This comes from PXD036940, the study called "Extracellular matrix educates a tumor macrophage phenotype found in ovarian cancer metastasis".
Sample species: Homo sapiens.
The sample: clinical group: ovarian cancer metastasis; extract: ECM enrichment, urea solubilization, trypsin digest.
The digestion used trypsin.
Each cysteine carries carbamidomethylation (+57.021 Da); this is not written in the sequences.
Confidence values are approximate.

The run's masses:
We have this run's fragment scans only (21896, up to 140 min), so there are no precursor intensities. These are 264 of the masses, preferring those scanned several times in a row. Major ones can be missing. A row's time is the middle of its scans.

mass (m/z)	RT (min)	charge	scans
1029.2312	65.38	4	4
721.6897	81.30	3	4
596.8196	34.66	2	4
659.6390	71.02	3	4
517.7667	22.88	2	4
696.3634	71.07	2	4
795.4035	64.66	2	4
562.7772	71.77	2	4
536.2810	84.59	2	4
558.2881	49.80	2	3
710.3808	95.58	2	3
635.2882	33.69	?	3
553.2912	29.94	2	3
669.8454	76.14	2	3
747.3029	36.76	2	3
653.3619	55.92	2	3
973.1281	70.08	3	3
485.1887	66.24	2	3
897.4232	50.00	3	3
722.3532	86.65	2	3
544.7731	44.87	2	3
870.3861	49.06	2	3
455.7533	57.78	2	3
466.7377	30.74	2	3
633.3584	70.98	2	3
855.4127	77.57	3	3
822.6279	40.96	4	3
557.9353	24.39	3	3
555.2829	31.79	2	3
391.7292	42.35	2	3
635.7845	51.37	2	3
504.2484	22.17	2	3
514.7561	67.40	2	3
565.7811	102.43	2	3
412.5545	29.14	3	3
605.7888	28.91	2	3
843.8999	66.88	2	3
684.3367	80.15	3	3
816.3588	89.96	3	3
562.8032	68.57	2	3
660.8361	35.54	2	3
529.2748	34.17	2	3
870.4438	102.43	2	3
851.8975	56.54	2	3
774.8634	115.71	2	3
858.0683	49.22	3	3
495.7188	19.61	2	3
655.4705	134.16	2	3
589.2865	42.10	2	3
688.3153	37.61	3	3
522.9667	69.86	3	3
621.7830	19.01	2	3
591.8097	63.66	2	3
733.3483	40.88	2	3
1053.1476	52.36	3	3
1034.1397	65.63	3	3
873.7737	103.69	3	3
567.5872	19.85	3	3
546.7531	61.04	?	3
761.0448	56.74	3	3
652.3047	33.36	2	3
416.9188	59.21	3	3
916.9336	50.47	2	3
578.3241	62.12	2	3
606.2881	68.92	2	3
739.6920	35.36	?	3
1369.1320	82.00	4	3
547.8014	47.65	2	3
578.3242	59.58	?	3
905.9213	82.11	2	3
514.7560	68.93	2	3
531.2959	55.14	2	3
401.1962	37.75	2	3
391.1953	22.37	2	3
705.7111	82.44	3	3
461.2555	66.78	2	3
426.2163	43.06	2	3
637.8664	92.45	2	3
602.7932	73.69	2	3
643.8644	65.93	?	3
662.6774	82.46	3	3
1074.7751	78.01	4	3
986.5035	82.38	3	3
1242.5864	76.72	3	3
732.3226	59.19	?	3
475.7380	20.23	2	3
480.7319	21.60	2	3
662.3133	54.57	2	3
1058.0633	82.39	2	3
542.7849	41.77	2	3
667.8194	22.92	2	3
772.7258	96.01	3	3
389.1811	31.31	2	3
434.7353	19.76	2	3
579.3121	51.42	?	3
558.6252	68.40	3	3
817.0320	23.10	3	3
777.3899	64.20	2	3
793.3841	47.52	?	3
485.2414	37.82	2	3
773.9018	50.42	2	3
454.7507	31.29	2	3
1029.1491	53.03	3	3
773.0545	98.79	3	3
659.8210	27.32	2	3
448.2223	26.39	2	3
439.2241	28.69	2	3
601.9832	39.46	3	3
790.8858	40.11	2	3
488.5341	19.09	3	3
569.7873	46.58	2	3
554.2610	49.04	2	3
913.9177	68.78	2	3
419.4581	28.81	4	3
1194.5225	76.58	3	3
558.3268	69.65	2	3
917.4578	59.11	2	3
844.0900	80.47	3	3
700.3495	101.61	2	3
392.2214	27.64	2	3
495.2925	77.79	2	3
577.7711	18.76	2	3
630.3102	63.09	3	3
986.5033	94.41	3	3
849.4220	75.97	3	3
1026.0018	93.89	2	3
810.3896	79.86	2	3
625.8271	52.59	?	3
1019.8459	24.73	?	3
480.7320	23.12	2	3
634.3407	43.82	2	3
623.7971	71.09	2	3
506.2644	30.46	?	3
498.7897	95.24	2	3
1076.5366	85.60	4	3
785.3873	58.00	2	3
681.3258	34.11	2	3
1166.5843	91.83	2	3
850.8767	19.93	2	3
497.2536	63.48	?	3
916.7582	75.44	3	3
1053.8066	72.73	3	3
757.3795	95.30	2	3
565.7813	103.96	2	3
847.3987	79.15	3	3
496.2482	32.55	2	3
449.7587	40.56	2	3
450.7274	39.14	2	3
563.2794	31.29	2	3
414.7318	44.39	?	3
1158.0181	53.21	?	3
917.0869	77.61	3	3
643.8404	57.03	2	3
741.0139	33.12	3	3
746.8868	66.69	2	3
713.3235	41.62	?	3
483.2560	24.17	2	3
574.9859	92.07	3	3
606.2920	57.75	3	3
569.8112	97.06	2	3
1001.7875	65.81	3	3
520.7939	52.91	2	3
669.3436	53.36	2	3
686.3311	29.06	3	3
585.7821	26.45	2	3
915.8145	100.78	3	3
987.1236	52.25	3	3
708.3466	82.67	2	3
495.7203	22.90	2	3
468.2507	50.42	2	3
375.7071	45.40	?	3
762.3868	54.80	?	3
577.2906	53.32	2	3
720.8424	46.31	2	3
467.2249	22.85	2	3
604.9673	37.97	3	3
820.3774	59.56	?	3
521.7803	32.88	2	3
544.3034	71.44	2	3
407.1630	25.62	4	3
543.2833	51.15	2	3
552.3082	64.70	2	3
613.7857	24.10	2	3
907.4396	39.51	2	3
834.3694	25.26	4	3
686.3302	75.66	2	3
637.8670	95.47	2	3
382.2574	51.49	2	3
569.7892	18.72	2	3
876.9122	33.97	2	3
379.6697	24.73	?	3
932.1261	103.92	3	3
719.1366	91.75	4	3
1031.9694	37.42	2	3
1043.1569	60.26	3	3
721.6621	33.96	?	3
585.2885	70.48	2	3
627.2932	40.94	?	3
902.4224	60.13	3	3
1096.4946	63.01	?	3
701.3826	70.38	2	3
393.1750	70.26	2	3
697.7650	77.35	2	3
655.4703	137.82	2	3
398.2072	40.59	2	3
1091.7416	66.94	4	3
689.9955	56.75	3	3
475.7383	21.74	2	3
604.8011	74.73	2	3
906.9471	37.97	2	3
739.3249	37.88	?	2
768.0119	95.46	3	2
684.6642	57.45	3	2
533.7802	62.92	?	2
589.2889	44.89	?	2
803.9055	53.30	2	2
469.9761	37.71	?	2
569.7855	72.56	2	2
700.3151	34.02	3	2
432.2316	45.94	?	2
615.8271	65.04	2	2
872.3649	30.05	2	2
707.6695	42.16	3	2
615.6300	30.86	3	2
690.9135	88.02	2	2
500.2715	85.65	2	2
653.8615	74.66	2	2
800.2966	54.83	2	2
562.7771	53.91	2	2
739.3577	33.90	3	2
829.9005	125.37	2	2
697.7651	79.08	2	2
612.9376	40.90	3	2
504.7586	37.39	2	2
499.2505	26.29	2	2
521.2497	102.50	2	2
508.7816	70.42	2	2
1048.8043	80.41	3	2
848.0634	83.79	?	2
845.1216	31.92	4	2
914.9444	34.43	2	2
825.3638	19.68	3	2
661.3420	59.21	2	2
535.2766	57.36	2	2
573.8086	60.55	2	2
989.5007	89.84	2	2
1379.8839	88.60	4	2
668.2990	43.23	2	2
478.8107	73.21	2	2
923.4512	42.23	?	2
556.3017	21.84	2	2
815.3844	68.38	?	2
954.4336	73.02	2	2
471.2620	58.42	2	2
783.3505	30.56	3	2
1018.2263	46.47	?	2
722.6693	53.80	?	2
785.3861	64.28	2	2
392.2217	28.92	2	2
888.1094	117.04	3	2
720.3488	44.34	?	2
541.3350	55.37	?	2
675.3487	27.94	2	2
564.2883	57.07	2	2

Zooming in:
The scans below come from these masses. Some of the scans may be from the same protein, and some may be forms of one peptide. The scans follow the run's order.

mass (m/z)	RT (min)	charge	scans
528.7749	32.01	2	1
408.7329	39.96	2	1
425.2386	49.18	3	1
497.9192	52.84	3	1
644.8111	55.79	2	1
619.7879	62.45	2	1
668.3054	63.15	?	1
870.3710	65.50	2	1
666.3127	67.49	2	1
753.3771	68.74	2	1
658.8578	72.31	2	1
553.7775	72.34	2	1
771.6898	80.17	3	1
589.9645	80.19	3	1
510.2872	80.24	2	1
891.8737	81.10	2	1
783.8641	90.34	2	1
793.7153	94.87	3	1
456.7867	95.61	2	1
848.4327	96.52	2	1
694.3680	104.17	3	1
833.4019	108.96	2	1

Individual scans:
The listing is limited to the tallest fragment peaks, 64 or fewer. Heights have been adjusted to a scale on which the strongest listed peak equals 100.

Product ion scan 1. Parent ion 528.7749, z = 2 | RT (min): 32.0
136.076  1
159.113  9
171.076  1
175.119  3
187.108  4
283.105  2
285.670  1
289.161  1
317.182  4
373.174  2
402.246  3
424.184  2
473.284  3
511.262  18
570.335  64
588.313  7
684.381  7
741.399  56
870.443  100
Annotated peaks: a2 159.113; y1 175.119; b2 187.108; y5^2+ 285.670; y2 289.161; b4 373.174; y3 402.246; y4 473.284; y5 570.335; y6 684.381; y7 741.399; y8 870.443
Top candidate: SVEGNPALNR (99%)
Protein: Cytoplasmic dynein 1 intermediate chain 2 (DYNC1I2, Q13409)

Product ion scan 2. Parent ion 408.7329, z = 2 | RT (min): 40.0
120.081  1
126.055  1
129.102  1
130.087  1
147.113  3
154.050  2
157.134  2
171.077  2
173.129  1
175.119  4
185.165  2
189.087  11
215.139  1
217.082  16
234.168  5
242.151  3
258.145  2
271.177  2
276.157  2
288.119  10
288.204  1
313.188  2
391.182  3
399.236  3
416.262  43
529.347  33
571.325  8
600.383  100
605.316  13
Annotated peaks: y1 175.119; a2 189.087; b2 217.082; internal AIG 242.151; y2-NH3 271.177; b3 288.119; y2 288.204; internal AIGA 313.188; y4-NH3 399.236; y4 416.262; y5 529.347; y6 600.383
Top candidate: SEAIGALR (99%)
Protein: EH domain-containing protein 2 (EHD2, Q9NZN4)

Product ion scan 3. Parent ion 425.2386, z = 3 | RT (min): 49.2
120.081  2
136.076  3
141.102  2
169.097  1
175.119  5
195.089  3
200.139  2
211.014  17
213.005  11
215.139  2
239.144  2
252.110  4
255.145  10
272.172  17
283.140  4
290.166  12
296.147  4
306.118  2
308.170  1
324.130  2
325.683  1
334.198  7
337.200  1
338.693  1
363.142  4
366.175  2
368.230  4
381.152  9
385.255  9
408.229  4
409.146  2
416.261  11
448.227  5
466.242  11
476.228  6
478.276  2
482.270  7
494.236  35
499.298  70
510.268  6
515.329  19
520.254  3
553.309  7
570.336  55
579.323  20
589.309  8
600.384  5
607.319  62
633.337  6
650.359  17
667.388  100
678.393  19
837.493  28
Annotated peaks: internal PA-CO 141.102; internal PA 169.097; y1 175.119; internal GH 195.089; a2 215.139; internal GHG 252.110; y2-NH3 255.145; y2 272.172; internal PAN 283.140; internal EGH-H2O 306.118; internal HGL 308.170; internal EGH 324.130; y6-NH3^2+ 325.683; y6^2+ 334.198; y3-NH3 368.230; internal EGHG 381.152; y3 385.255; a5 466.242; b5-H2O 476.228; y4-NH3 482.270; b5 494.236; y4 499.298; y5-NH3 553.309; y5 570.336; a6 579.323; b6-H2O 589.309; b6 607.319; y6-NH3 650.359; y6 667.388; y8 837.493
Top candidate: LEGHGLPANLPR (99%)
Protein: EH domain-containing protein 2 (EHD2, Q9NZN4)

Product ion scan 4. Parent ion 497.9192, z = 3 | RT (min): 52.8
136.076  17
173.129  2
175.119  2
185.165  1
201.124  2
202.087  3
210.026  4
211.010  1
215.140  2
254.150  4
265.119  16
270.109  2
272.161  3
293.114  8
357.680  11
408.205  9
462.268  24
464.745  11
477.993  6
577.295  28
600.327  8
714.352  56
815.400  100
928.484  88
Annotated peaks: immonium Y 136.076; internal SI-CO 173.129; y1 175.119; internal SI 201.124; internal LT 215.140; internal ASI-H2O 254.150; a2 265.119; internal ASI 272.161; b2 293.114; y6^2+ 357.680; y7^2+ 408.205; y4 462.268; y8^2+ 464.745; y5 577.295; y11^2+ 600.327; y6 714.352; y7 815.400; y8 928.484
Top candidate: YEASILTHDSSIR (99%)
Protein: Fibrinogen gamma chain (FGG, P02679)

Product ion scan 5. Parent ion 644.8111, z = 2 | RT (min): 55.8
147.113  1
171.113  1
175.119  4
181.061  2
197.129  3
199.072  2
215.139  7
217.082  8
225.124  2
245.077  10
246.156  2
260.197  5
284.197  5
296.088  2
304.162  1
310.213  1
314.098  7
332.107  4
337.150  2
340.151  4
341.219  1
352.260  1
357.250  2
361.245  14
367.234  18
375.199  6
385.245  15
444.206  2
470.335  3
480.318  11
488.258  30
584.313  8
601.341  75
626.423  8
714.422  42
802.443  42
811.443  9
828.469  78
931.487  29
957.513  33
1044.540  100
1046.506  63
Annotated peaks: y1 175.119; a2 217.082; b2 245.077; y2 246.156; b3-H2O 314.098; b3 332.107; internal NLL 341.219; internal SENL 444.206; y4 488.258; y5-NH3 584.313; y5 601.341; y6 714.422; y7-NH3 811.443; y7 828.469; y8 957.513; y9 1044.540
Top candidate: DESENLLNQAR (99%)
Protein: Laminin subunit alpha-4 (LAMA4, Q16363)

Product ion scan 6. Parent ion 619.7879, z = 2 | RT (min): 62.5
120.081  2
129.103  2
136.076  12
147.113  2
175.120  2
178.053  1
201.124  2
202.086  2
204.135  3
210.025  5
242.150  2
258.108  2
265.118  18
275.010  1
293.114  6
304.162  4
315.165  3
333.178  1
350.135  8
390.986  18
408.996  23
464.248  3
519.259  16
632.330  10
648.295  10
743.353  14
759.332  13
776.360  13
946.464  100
Annotated peaks: y1-H2O 129.103; immonium Y 136.076; y1 147.113; y2 204.135; internal LQ 242.150; internal QE 258.108; a2 265.118; b2 293.114; y3-H2O 315.165; y3 333.178; b3 350.135; y4 519.259; y5 648.295; y6-NH3 759.332; y6 776.360; y8 946.464
Top candidate: YEGLQEWEGK (99%)
Protein: Apolipoprotein B-100 (APOB, P04114)

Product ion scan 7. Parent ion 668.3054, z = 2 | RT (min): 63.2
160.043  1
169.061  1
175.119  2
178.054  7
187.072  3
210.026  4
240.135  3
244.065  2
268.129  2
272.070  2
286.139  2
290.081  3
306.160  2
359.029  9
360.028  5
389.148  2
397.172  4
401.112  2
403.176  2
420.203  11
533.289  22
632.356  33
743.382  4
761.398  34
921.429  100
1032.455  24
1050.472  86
Annotated peaks: b2-H2O 169.061; y1 175.119; b2 187.072; b3-H2O 268.129; internal EC-H2O 272.070; b3 286.139; internal EC 290.081; y2 306.160; internal VEC 389.148; b4-H2O 397.172; y3-NH3 403.176; y3 420.203; y4 533.289; y5 632.356; y6-H2O 743.382; y6 761.398; y7 921.429; y8-H2O 1032.455; y8 1050.472
Top candidate: EGVECEVINMR (99%)
Protein: Pyruvate dehydrogenase E1 component subunit beta, mitochondrial (PDHB, P11177)

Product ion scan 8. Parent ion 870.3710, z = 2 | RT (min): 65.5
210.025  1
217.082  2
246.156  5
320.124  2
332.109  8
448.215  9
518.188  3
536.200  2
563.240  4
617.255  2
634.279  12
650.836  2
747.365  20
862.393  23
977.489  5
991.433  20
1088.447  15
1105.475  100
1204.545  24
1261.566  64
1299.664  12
Annotated peaks: b2 217.082; y2 246.156; internal DFG 320.124; b3 332.109; y4 448.215; b5-H2O 518.188; b5 536.200; y5 563.240; b6-H2O 617.255; y6 634.279; y7 747.365; y8 862.393; y9 991.433; b10-H2O 1088.447; y10 1105.475; y11 1204.545; y12 1261.566
Top candidate: SEDFGVNEDLADSDAR (99%)
Protein: Annexin A1 (ANXA1, P04083)

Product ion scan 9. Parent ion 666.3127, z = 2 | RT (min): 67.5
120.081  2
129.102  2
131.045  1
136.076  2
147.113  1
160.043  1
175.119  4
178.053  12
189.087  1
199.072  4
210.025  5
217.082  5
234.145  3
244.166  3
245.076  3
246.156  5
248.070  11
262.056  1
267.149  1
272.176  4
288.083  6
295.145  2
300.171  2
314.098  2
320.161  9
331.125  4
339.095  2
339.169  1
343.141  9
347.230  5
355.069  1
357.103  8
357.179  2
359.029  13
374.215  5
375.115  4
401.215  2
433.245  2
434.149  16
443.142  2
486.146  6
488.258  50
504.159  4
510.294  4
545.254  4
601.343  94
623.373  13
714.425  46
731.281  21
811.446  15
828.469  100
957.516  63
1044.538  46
Against scan 5, this peptide measures about 43.00 Da heavier. Recurring here: scan 5's y1, y2, y4, y5, y6, y7, y8 and y9. Moved by the same mass: that scan's b2 to 288.083, b3 to 375.115.
Annotated peaks: a1 131.045; y1 175.119; internal ES-CO 189.087; internal ES-H2O 199.072; internal ES 217.082; y2 246.156; b2 288.083; internal SEN 331.125; internal ENL-H2O 339.169; b3-H2O 357.103; internal ENL 357.179; y3 374.215; b3 375.115; b4-H2O 486.146; y4 488.258; b4 504.159; y5 601.343; y6 714.425; b6 731.281; y7-NH3 811.446; y7 828.469; y8 957.516; y9 1044.538
Top candidate: (carb)-DESENLLNQAR (85%)
Protein: Laminin subunit alpha-4 (LAMA4, Q16363)

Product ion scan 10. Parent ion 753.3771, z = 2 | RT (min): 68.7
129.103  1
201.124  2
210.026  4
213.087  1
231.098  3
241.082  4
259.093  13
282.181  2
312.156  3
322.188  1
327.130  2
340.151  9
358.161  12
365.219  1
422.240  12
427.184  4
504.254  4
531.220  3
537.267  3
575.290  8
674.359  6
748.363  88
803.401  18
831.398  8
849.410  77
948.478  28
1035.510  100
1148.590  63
Annotated peaks: y1-H2O 129.103; y2-NH3 201.124; a2 231.098; b2-H2O 241.082; b2 259.093; internal PND 327.130; b3-H2O 340.151; b3 358.161; y3 365.219; y4 422.240; internal PNDGF 531.220; y5 537.267; y7 748.363; y8-H2O 831.398; y8 849.410; y9 948.478; y10 1035.510; y11 1148.590
Top candidate: EEVLSVTPNDGFAK (99%)
Protein: Aspartyl/asparaginyl beta-hydroxylase (ASPH, Q12797)

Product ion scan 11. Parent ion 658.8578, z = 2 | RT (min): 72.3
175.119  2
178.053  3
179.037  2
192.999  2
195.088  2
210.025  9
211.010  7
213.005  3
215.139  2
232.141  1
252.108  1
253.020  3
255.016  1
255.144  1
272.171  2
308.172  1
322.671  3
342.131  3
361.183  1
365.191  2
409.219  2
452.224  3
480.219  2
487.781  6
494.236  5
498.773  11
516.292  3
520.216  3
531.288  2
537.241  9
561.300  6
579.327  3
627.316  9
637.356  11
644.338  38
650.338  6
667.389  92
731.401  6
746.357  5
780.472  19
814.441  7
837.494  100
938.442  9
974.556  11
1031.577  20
Compared with scan 3, the neutral mass is about 43.01 Da heavier. Recurring here: scan 3's y1, y2, y6 and y8. Shifted by that mass: scan 3's b5 to 537.241.
Annotated peaks: y1 175.119; internal GH 195.088; internal GHG 252.108; y2-NH3 255.144; y2 272.171; internal HGL 308.172; b7-H2O^2+ 365.191; a4 452.224; b4 480.219; y9^2+ 487.781; y10^2+ 516.292; b5 537.241; y6 667.389; y7 780.472; y8 837.494; y9 974.556; y10 1031.577
Top candidate: (carb)-LEGHGLPANLPR (85%)
Protein: EH domain-containing protein 2 (EHD2, Q9NZN4)

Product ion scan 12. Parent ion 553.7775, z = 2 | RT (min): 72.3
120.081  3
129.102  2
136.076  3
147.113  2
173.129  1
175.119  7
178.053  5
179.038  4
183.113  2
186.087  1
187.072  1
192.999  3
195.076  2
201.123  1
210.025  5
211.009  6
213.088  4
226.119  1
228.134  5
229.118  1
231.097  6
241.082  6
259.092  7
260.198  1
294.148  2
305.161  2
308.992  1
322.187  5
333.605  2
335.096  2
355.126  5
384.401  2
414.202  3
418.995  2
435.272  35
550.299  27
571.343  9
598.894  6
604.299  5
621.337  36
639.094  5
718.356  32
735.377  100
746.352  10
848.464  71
Annotated peaks: immonium F 120.081; y1 175.119; internal NA 186.087; internal AD 187.072; internal DL-CO 201.123; internal LN 228.134; internal DL 229.118; a2 231.097; b2-H2O 241.082; b2 259.092; y2-NH3 305.161; y2 322.187; y3 435.272; y4 550.299; y5 621.337; y6-NH3 718.356; y6 735.377; y7 848.464
Top candidate: EELNADLFR (99%)
Protein: Heat shock cognate 71 kDa protein (HSPA8, P11142) (or a close relative)

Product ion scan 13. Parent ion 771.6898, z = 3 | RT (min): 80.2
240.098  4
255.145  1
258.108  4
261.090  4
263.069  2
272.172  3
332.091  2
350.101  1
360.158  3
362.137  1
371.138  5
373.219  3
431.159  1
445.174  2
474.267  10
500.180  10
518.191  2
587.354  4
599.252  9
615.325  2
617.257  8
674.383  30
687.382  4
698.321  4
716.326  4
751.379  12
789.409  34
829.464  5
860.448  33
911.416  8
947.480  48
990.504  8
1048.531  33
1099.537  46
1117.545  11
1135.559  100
Annotated peaks: b2-H2O 240.098; y2-NH3 255.145; b2 258.108; internal ME 261.090; internal N(deam)M(ox) 263.069; y2 272.172; internal N(deam)M(ox)S-H2O 332.091; internal N(deam)M(ox)S 350.101; internal MEV 360.158; internal VN(deam)M(ox) 362.137; b3-H2O 371.138; y3 373.219; y4 474.267; b4-H2O 500.180; b4 518.191; y5 587.354; b5-H2O 599.252; b5 617.257; y6 674.383; b6-H2O 698.321; b6 716.326; y7 789.409; y8 860.448; y9 947.480; y10 1048.531; y11-H2O 1117.545; y11 1135.559
Top candidate: EQMEVVN(deam)M(ox)SLSTSADSLTTPR (90%)
Protein: Laminin subunit alpha-4 (LAMA4, Q16363)

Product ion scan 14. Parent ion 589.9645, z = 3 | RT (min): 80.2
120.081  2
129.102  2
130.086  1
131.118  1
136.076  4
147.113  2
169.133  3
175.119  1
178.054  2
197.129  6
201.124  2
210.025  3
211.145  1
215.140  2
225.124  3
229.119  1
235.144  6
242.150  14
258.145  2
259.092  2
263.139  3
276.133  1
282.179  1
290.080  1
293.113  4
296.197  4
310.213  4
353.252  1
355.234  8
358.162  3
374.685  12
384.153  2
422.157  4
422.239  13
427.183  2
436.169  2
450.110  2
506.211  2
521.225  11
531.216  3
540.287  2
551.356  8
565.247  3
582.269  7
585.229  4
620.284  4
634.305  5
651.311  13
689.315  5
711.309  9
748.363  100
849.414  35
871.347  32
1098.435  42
Relative to scan 10, the neutral mass is about 262.13 Da heavier. Shared peaks include scan 10's y4, y7 and y8. Shifted by that mass: that scan's b2 to 521.225 (b4 here).
Annotated peaks: immonium F 120.081; y1-H2O 129.102; y1-NH3 130.086; immonium Y 136.076; y1 147.113; y2-NH3 201.124; internal EV 229.119; a2 235.144; internal EE 259.092; b2 263.139; internal GFA 276.133; internal YE 293.113; internal EEV 358.162; y7^2+ 374.685; internal PNDG 384.153; internal YEE 422.157; y4 422.239; b4 521.225; y6 651.311; y7 748.363; y8 849.414
Top candidate: VYEEVLSVTPNDGFAK (99%)
Protein: Aspartyl/asparaginyl beta-hydroxylase (ASPH, Q12797)

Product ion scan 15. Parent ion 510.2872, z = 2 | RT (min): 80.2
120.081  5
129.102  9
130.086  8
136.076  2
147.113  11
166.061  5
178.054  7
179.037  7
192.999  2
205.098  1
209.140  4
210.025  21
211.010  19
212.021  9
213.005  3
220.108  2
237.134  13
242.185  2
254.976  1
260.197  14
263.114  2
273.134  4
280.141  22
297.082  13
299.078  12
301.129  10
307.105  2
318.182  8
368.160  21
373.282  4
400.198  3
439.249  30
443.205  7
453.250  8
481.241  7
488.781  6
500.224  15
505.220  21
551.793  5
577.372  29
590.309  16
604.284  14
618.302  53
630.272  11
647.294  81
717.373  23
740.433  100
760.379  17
Annotated peaks: immonium F 120.081; y1-H2O 129.102; y1-NH3 130.086; immonium Y 136.076; y1 147.113; internal GF 205.098; y2-H2O 242.185; y2 260.197; internal HY-CO 273.134; b2 280.141; internal HY 301.129; internal GFI 318.182; internal YGF 368.160; y3 373.282; y7^2+ 439.249; b3 443.205; internal YGFI 481.241; b4 500.224; internal HYGF 505.220; y5 577.372; b5 647.294; y6 740.433; b6 760.379
Top candidate: (carb)-VHYGFILK (90%)
Protein: Aspartyl/asparaginyl beta-hydroxylase (ASPH, Q12797)

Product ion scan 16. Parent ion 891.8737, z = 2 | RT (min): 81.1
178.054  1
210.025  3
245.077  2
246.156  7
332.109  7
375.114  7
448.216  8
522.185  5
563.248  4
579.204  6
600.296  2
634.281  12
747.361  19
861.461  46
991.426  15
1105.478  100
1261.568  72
Relative to scan 8, the neutral mass is about 43.01 Da heavier. Shared peaks include that scan's y2, y4, y5, y6, y7, y9, y10 and y12. Shifted by that mass: scan 8's b3 to 375.114, b5 to 579.204.
Annotated peaks: internal ED 245.077; y2 246.156; b3 375.114; y4 448.216; b4 522.185; y5 563.248; b5 579.204; y6 634.281; y7 747.361; y9 991.426; y10 1105.478; y12 1261.568
Top candidate: (carb)-SEDFGVNEDLADSDAR (85%)
Protein: Annexin A1 (ANXA1, P04083)

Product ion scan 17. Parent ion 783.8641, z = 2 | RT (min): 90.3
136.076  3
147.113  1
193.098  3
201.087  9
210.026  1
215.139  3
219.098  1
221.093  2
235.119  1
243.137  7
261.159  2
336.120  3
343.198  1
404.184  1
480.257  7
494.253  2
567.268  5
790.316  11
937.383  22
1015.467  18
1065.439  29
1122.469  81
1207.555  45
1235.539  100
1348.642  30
Annotated peaks: immonium Y 136.076; a2 193.098; y2-H2O 201.087; internal LE-CO 215.139; y2 219.098; b2 221.093; internal PH 235.119; internal LE 243.137; b3 336.120; internal PHFQG 567.268; b7 790.316; b8 937.383; b9 1065.439; b10 1122.469; a11 1207.555; b11 1235.539; b12 1348.642
Top candidate: GYDYGPHFQGILEA (99%)
Protein: Fatty acid synthase (FASN, P49327)

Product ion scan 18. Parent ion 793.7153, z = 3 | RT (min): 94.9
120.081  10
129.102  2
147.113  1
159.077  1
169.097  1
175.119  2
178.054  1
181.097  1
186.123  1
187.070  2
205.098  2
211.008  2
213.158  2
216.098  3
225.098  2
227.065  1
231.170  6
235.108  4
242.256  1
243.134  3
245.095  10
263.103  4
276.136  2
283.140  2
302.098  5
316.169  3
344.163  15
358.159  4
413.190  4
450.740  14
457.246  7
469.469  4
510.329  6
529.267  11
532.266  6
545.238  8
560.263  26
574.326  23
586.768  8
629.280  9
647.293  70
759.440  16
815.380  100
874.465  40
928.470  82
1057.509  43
Annotated peaks: immonium F 120.081; internal DA-CO 159.077; internal PA 169.097; internal GK 186.123; internal DA 187.070; b2 205.098; y2-H2O 213.158; internal HS 225.098; y2 231.170; internal DF-CO 235.108; internal LE 243.134; internal PM(ox) 245.095; internal DF 263.103; b3 276.136; internal DAD 302.098; internal PM(ox)V 344.163; internal LED 358.159; internal GAFH 413.190; internal PM(ox)VL 457.246; y5-CH4SO 510.329; b10^2+ 529.267; a5 532.266; b5 560.263; y5 574.326; b11^2+ 586.768; b6-H2O 629.280; b6 647.293; y7 759.440; b8 815.380; y8 874.465; b9 928.470; b10 1057.509
Top candidate: FGAFHSPALEDADFDGKPM(ox)VLV (55%); alternatively FGAFHSPALEDADFDGKP(ox)MVLV (40%)
Localization is not certain.
Protein: EH domain-containing protein 2 (EHD2, Q9NZN4)

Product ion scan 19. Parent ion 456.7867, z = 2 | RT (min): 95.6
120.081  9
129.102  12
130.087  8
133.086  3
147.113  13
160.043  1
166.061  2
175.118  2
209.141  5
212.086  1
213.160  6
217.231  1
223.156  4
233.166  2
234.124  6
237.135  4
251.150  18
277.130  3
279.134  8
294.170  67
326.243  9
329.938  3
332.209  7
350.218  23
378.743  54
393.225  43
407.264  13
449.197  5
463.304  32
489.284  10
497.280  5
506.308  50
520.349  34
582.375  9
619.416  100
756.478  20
Annotated peaks: immonium F 120.081; a1 129.102; y1-NH3 130.087; y1 147.113; internal HV-CO 209.141; internal VL 213.160; internal HV 237.135; internal VLL 326.243; internal HVL 350.218; y6^2+ 378.743; b3 393.225; y3 407.264; internal HVLL 463.304; b4 506.308; y4 520.349; y5 619.416; y6 756.478
Top candidate: (carb)-LHVLLFK (90%)
Protein: Caveolae-associated protein 3 (CAVIN3, Q969G5)

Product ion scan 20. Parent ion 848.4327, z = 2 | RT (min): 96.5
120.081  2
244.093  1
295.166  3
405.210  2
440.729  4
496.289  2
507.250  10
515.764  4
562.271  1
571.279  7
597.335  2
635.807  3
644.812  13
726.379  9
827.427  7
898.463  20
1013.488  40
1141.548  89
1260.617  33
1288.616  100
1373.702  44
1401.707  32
Annotated peaks: immonium F 120.081; internal DQ 244.093; y2 295.166; b7-H2O^2+ 405.210; b8-H2O^2+ 440.729; b4 496.289; b9^2+ 507.250; b10-H2O^2+ 562.271; b10^2+ 571.279; b5 597.335; b11-H2O^2+ 635.807; b11^2+ 644.812; b6 726.379; b7 827.427; b8 898.463; b9 1013.488; b10 1141.548; a11 1260.617; b11 1288.616; a12 1373.702; b12 1401.707
Top candidate: RPELTETADQFILY (99%)
Protein: Laminin subunit alpha-4 (LAMA4, Q16363)

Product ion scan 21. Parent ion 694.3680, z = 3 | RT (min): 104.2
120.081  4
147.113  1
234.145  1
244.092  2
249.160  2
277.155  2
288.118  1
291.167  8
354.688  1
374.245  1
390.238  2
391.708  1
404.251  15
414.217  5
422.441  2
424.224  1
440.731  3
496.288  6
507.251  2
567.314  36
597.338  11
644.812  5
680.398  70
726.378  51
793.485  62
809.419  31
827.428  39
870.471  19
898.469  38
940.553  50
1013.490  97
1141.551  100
Against scan 20, this peptide measures about 385.23 Da heavier. The peaks in common include that scan's b5, b6, b7, b8, b9, b9^2+, b10 and b11^2+. Moved by the same mass: that scan's y2 to 680.398 (y6 here).
Annotated peaks: immonium F 120.081; y1 147.113; y2 234.145; internal DQ 244.092; internal LY-CO 249.160; internal LY 277.155; internal TAD 288.118; y3 291.167; b6-H2O^2+ 354.688; internal FIL 374.245; internal ILY 390.238; y4 404.251; b7^2+ 414.217; b8-H2O^2+ 440.731; b4 496.288; b9^2+ 507.251; y5 567.314; b5 597.338; b11^2+ 644.812; y6 680.398; b6 726.378; y7 793.485; b7-H2O 809.419; b7 827.428; a8 870.471; b8 898.469; y8 940.553; b9 1013.490; b10 1141.551
Top candidate: RPELTETADQFILYLGSK (99%)
Protein: Laminin subunit alpha-4 (LAMA4, Q16363)

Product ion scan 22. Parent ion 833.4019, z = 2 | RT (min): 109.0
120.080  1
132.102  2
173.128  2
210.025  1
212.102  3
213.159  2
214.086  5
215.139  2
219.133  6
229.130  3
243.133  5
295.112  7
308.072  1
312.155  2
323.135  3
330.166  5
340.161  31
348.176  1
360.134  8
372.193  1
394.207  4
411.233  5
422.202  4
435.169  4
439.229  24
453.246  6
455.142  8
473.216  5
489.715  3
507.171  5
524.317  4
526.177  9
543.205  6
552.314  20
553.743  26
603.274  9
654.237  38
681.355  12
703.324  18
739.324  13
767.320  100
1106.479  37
Annotated peaks: immonium F 120.080; y1 132.102; internal PN 212.102; internal VL 213.159; internal LE-CO 215.139; y2 219.133; internal LE 243.133; b2 295.112; internal M(ox)C 308.072; y3-H2O 330.166; internal PNQ 340.161; y3 348.176; internal CAQ 360.134; internal PNQV 439.229; internal QLPN 453.246; b3 455.142; internal CAQL 473.216; internal M(ox)CAQ 507.171; b4 526.177; internal PNQVL 552.314; b5 654.237; internal PNQVLE 681.355; b6-CH4SO 703.324; a6 739.324; b6 767.320; b9 1106.479
Top candidate: FM(ox)CAQLPNQVLESI (99%)
Protein: EH domain-containing protein 2 (EHD2, Q9NZN4)

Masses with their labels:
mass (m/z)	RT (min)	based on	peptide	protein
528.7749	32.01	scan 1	SVEGNPALNR	DYNC1I2
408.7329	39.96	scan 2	SEAIGALR	EHD2
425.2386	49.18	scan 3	LEGHGLPANLPR	EHD2
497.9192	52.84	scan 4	YEASILTHDSSIR	FGG
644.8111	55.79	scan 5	DESENLLNQAR	LAMA4
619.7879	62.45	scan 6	YEGLQEWEGK	APOB
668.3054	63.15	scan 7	EGVECEVINMR	PDHB
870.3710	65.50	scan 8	SEDFGVNEDLADSDAR	ANXA1
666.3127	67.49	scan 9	(carb)-DESENLLNQAR	LAMA4
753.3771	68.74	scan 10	EEVLSVTPNDGFAK	ASPH
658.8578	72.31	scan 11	(carb)-LEGHGLPANLPR	EHD2
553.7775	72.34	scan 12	EELNADLFR	HSPA8 (or a close relative)
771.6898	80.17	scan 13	EQMEVVN(deam)M(ox)SLSTSADSLTTPR	LAMA4
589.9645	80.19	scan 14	VYEEVLSVTPNDGFAK	ASPH
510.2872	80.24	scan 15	(carb)-VHYGFILK	ASPH
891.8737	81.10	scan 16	(carb)-SEDFGVNEDLADSDAR	ANXA1
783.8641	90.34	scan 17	GYDYGPHFQGILEA	FASN
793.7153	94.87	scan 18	FGAFHSPALEDADFDGKPM(ox)VLV (site uncertain)	EHD2
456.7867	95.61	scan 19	(carb)-LHVLLFK	CAVIN3
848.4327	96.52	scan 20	RPELTETADQFILY	LAMA4
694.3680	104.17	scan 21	RPELTETADQFILYLGSK	LAMA4
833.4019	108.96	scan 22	FM(ox)CAQLPNQVLESI	EHD2

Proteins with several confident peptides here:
- Scans 2, 3, 11, 18 and 22: 4 peptides of EH domain-containing protein 2 (EHD2, Q9NZN4). These scans cover residues 42-63, 136-149, 201-208 and 517-528 of its 543 residues.
- Scans 5, 9, 13, 20 and 21: 4 peptides of Laminin subunit alpha-4 (LAMA4, Q16363). These scans cover residues 525-545, 667-677 and 871-888 of its 1823 residues.
- Scans 10, 14 and 15: 3 peptides of Aspartyl/asparaginyl beta-hydroxylase (ASPH, Q12797). These scans cover residues 476-499 of its 758 residues.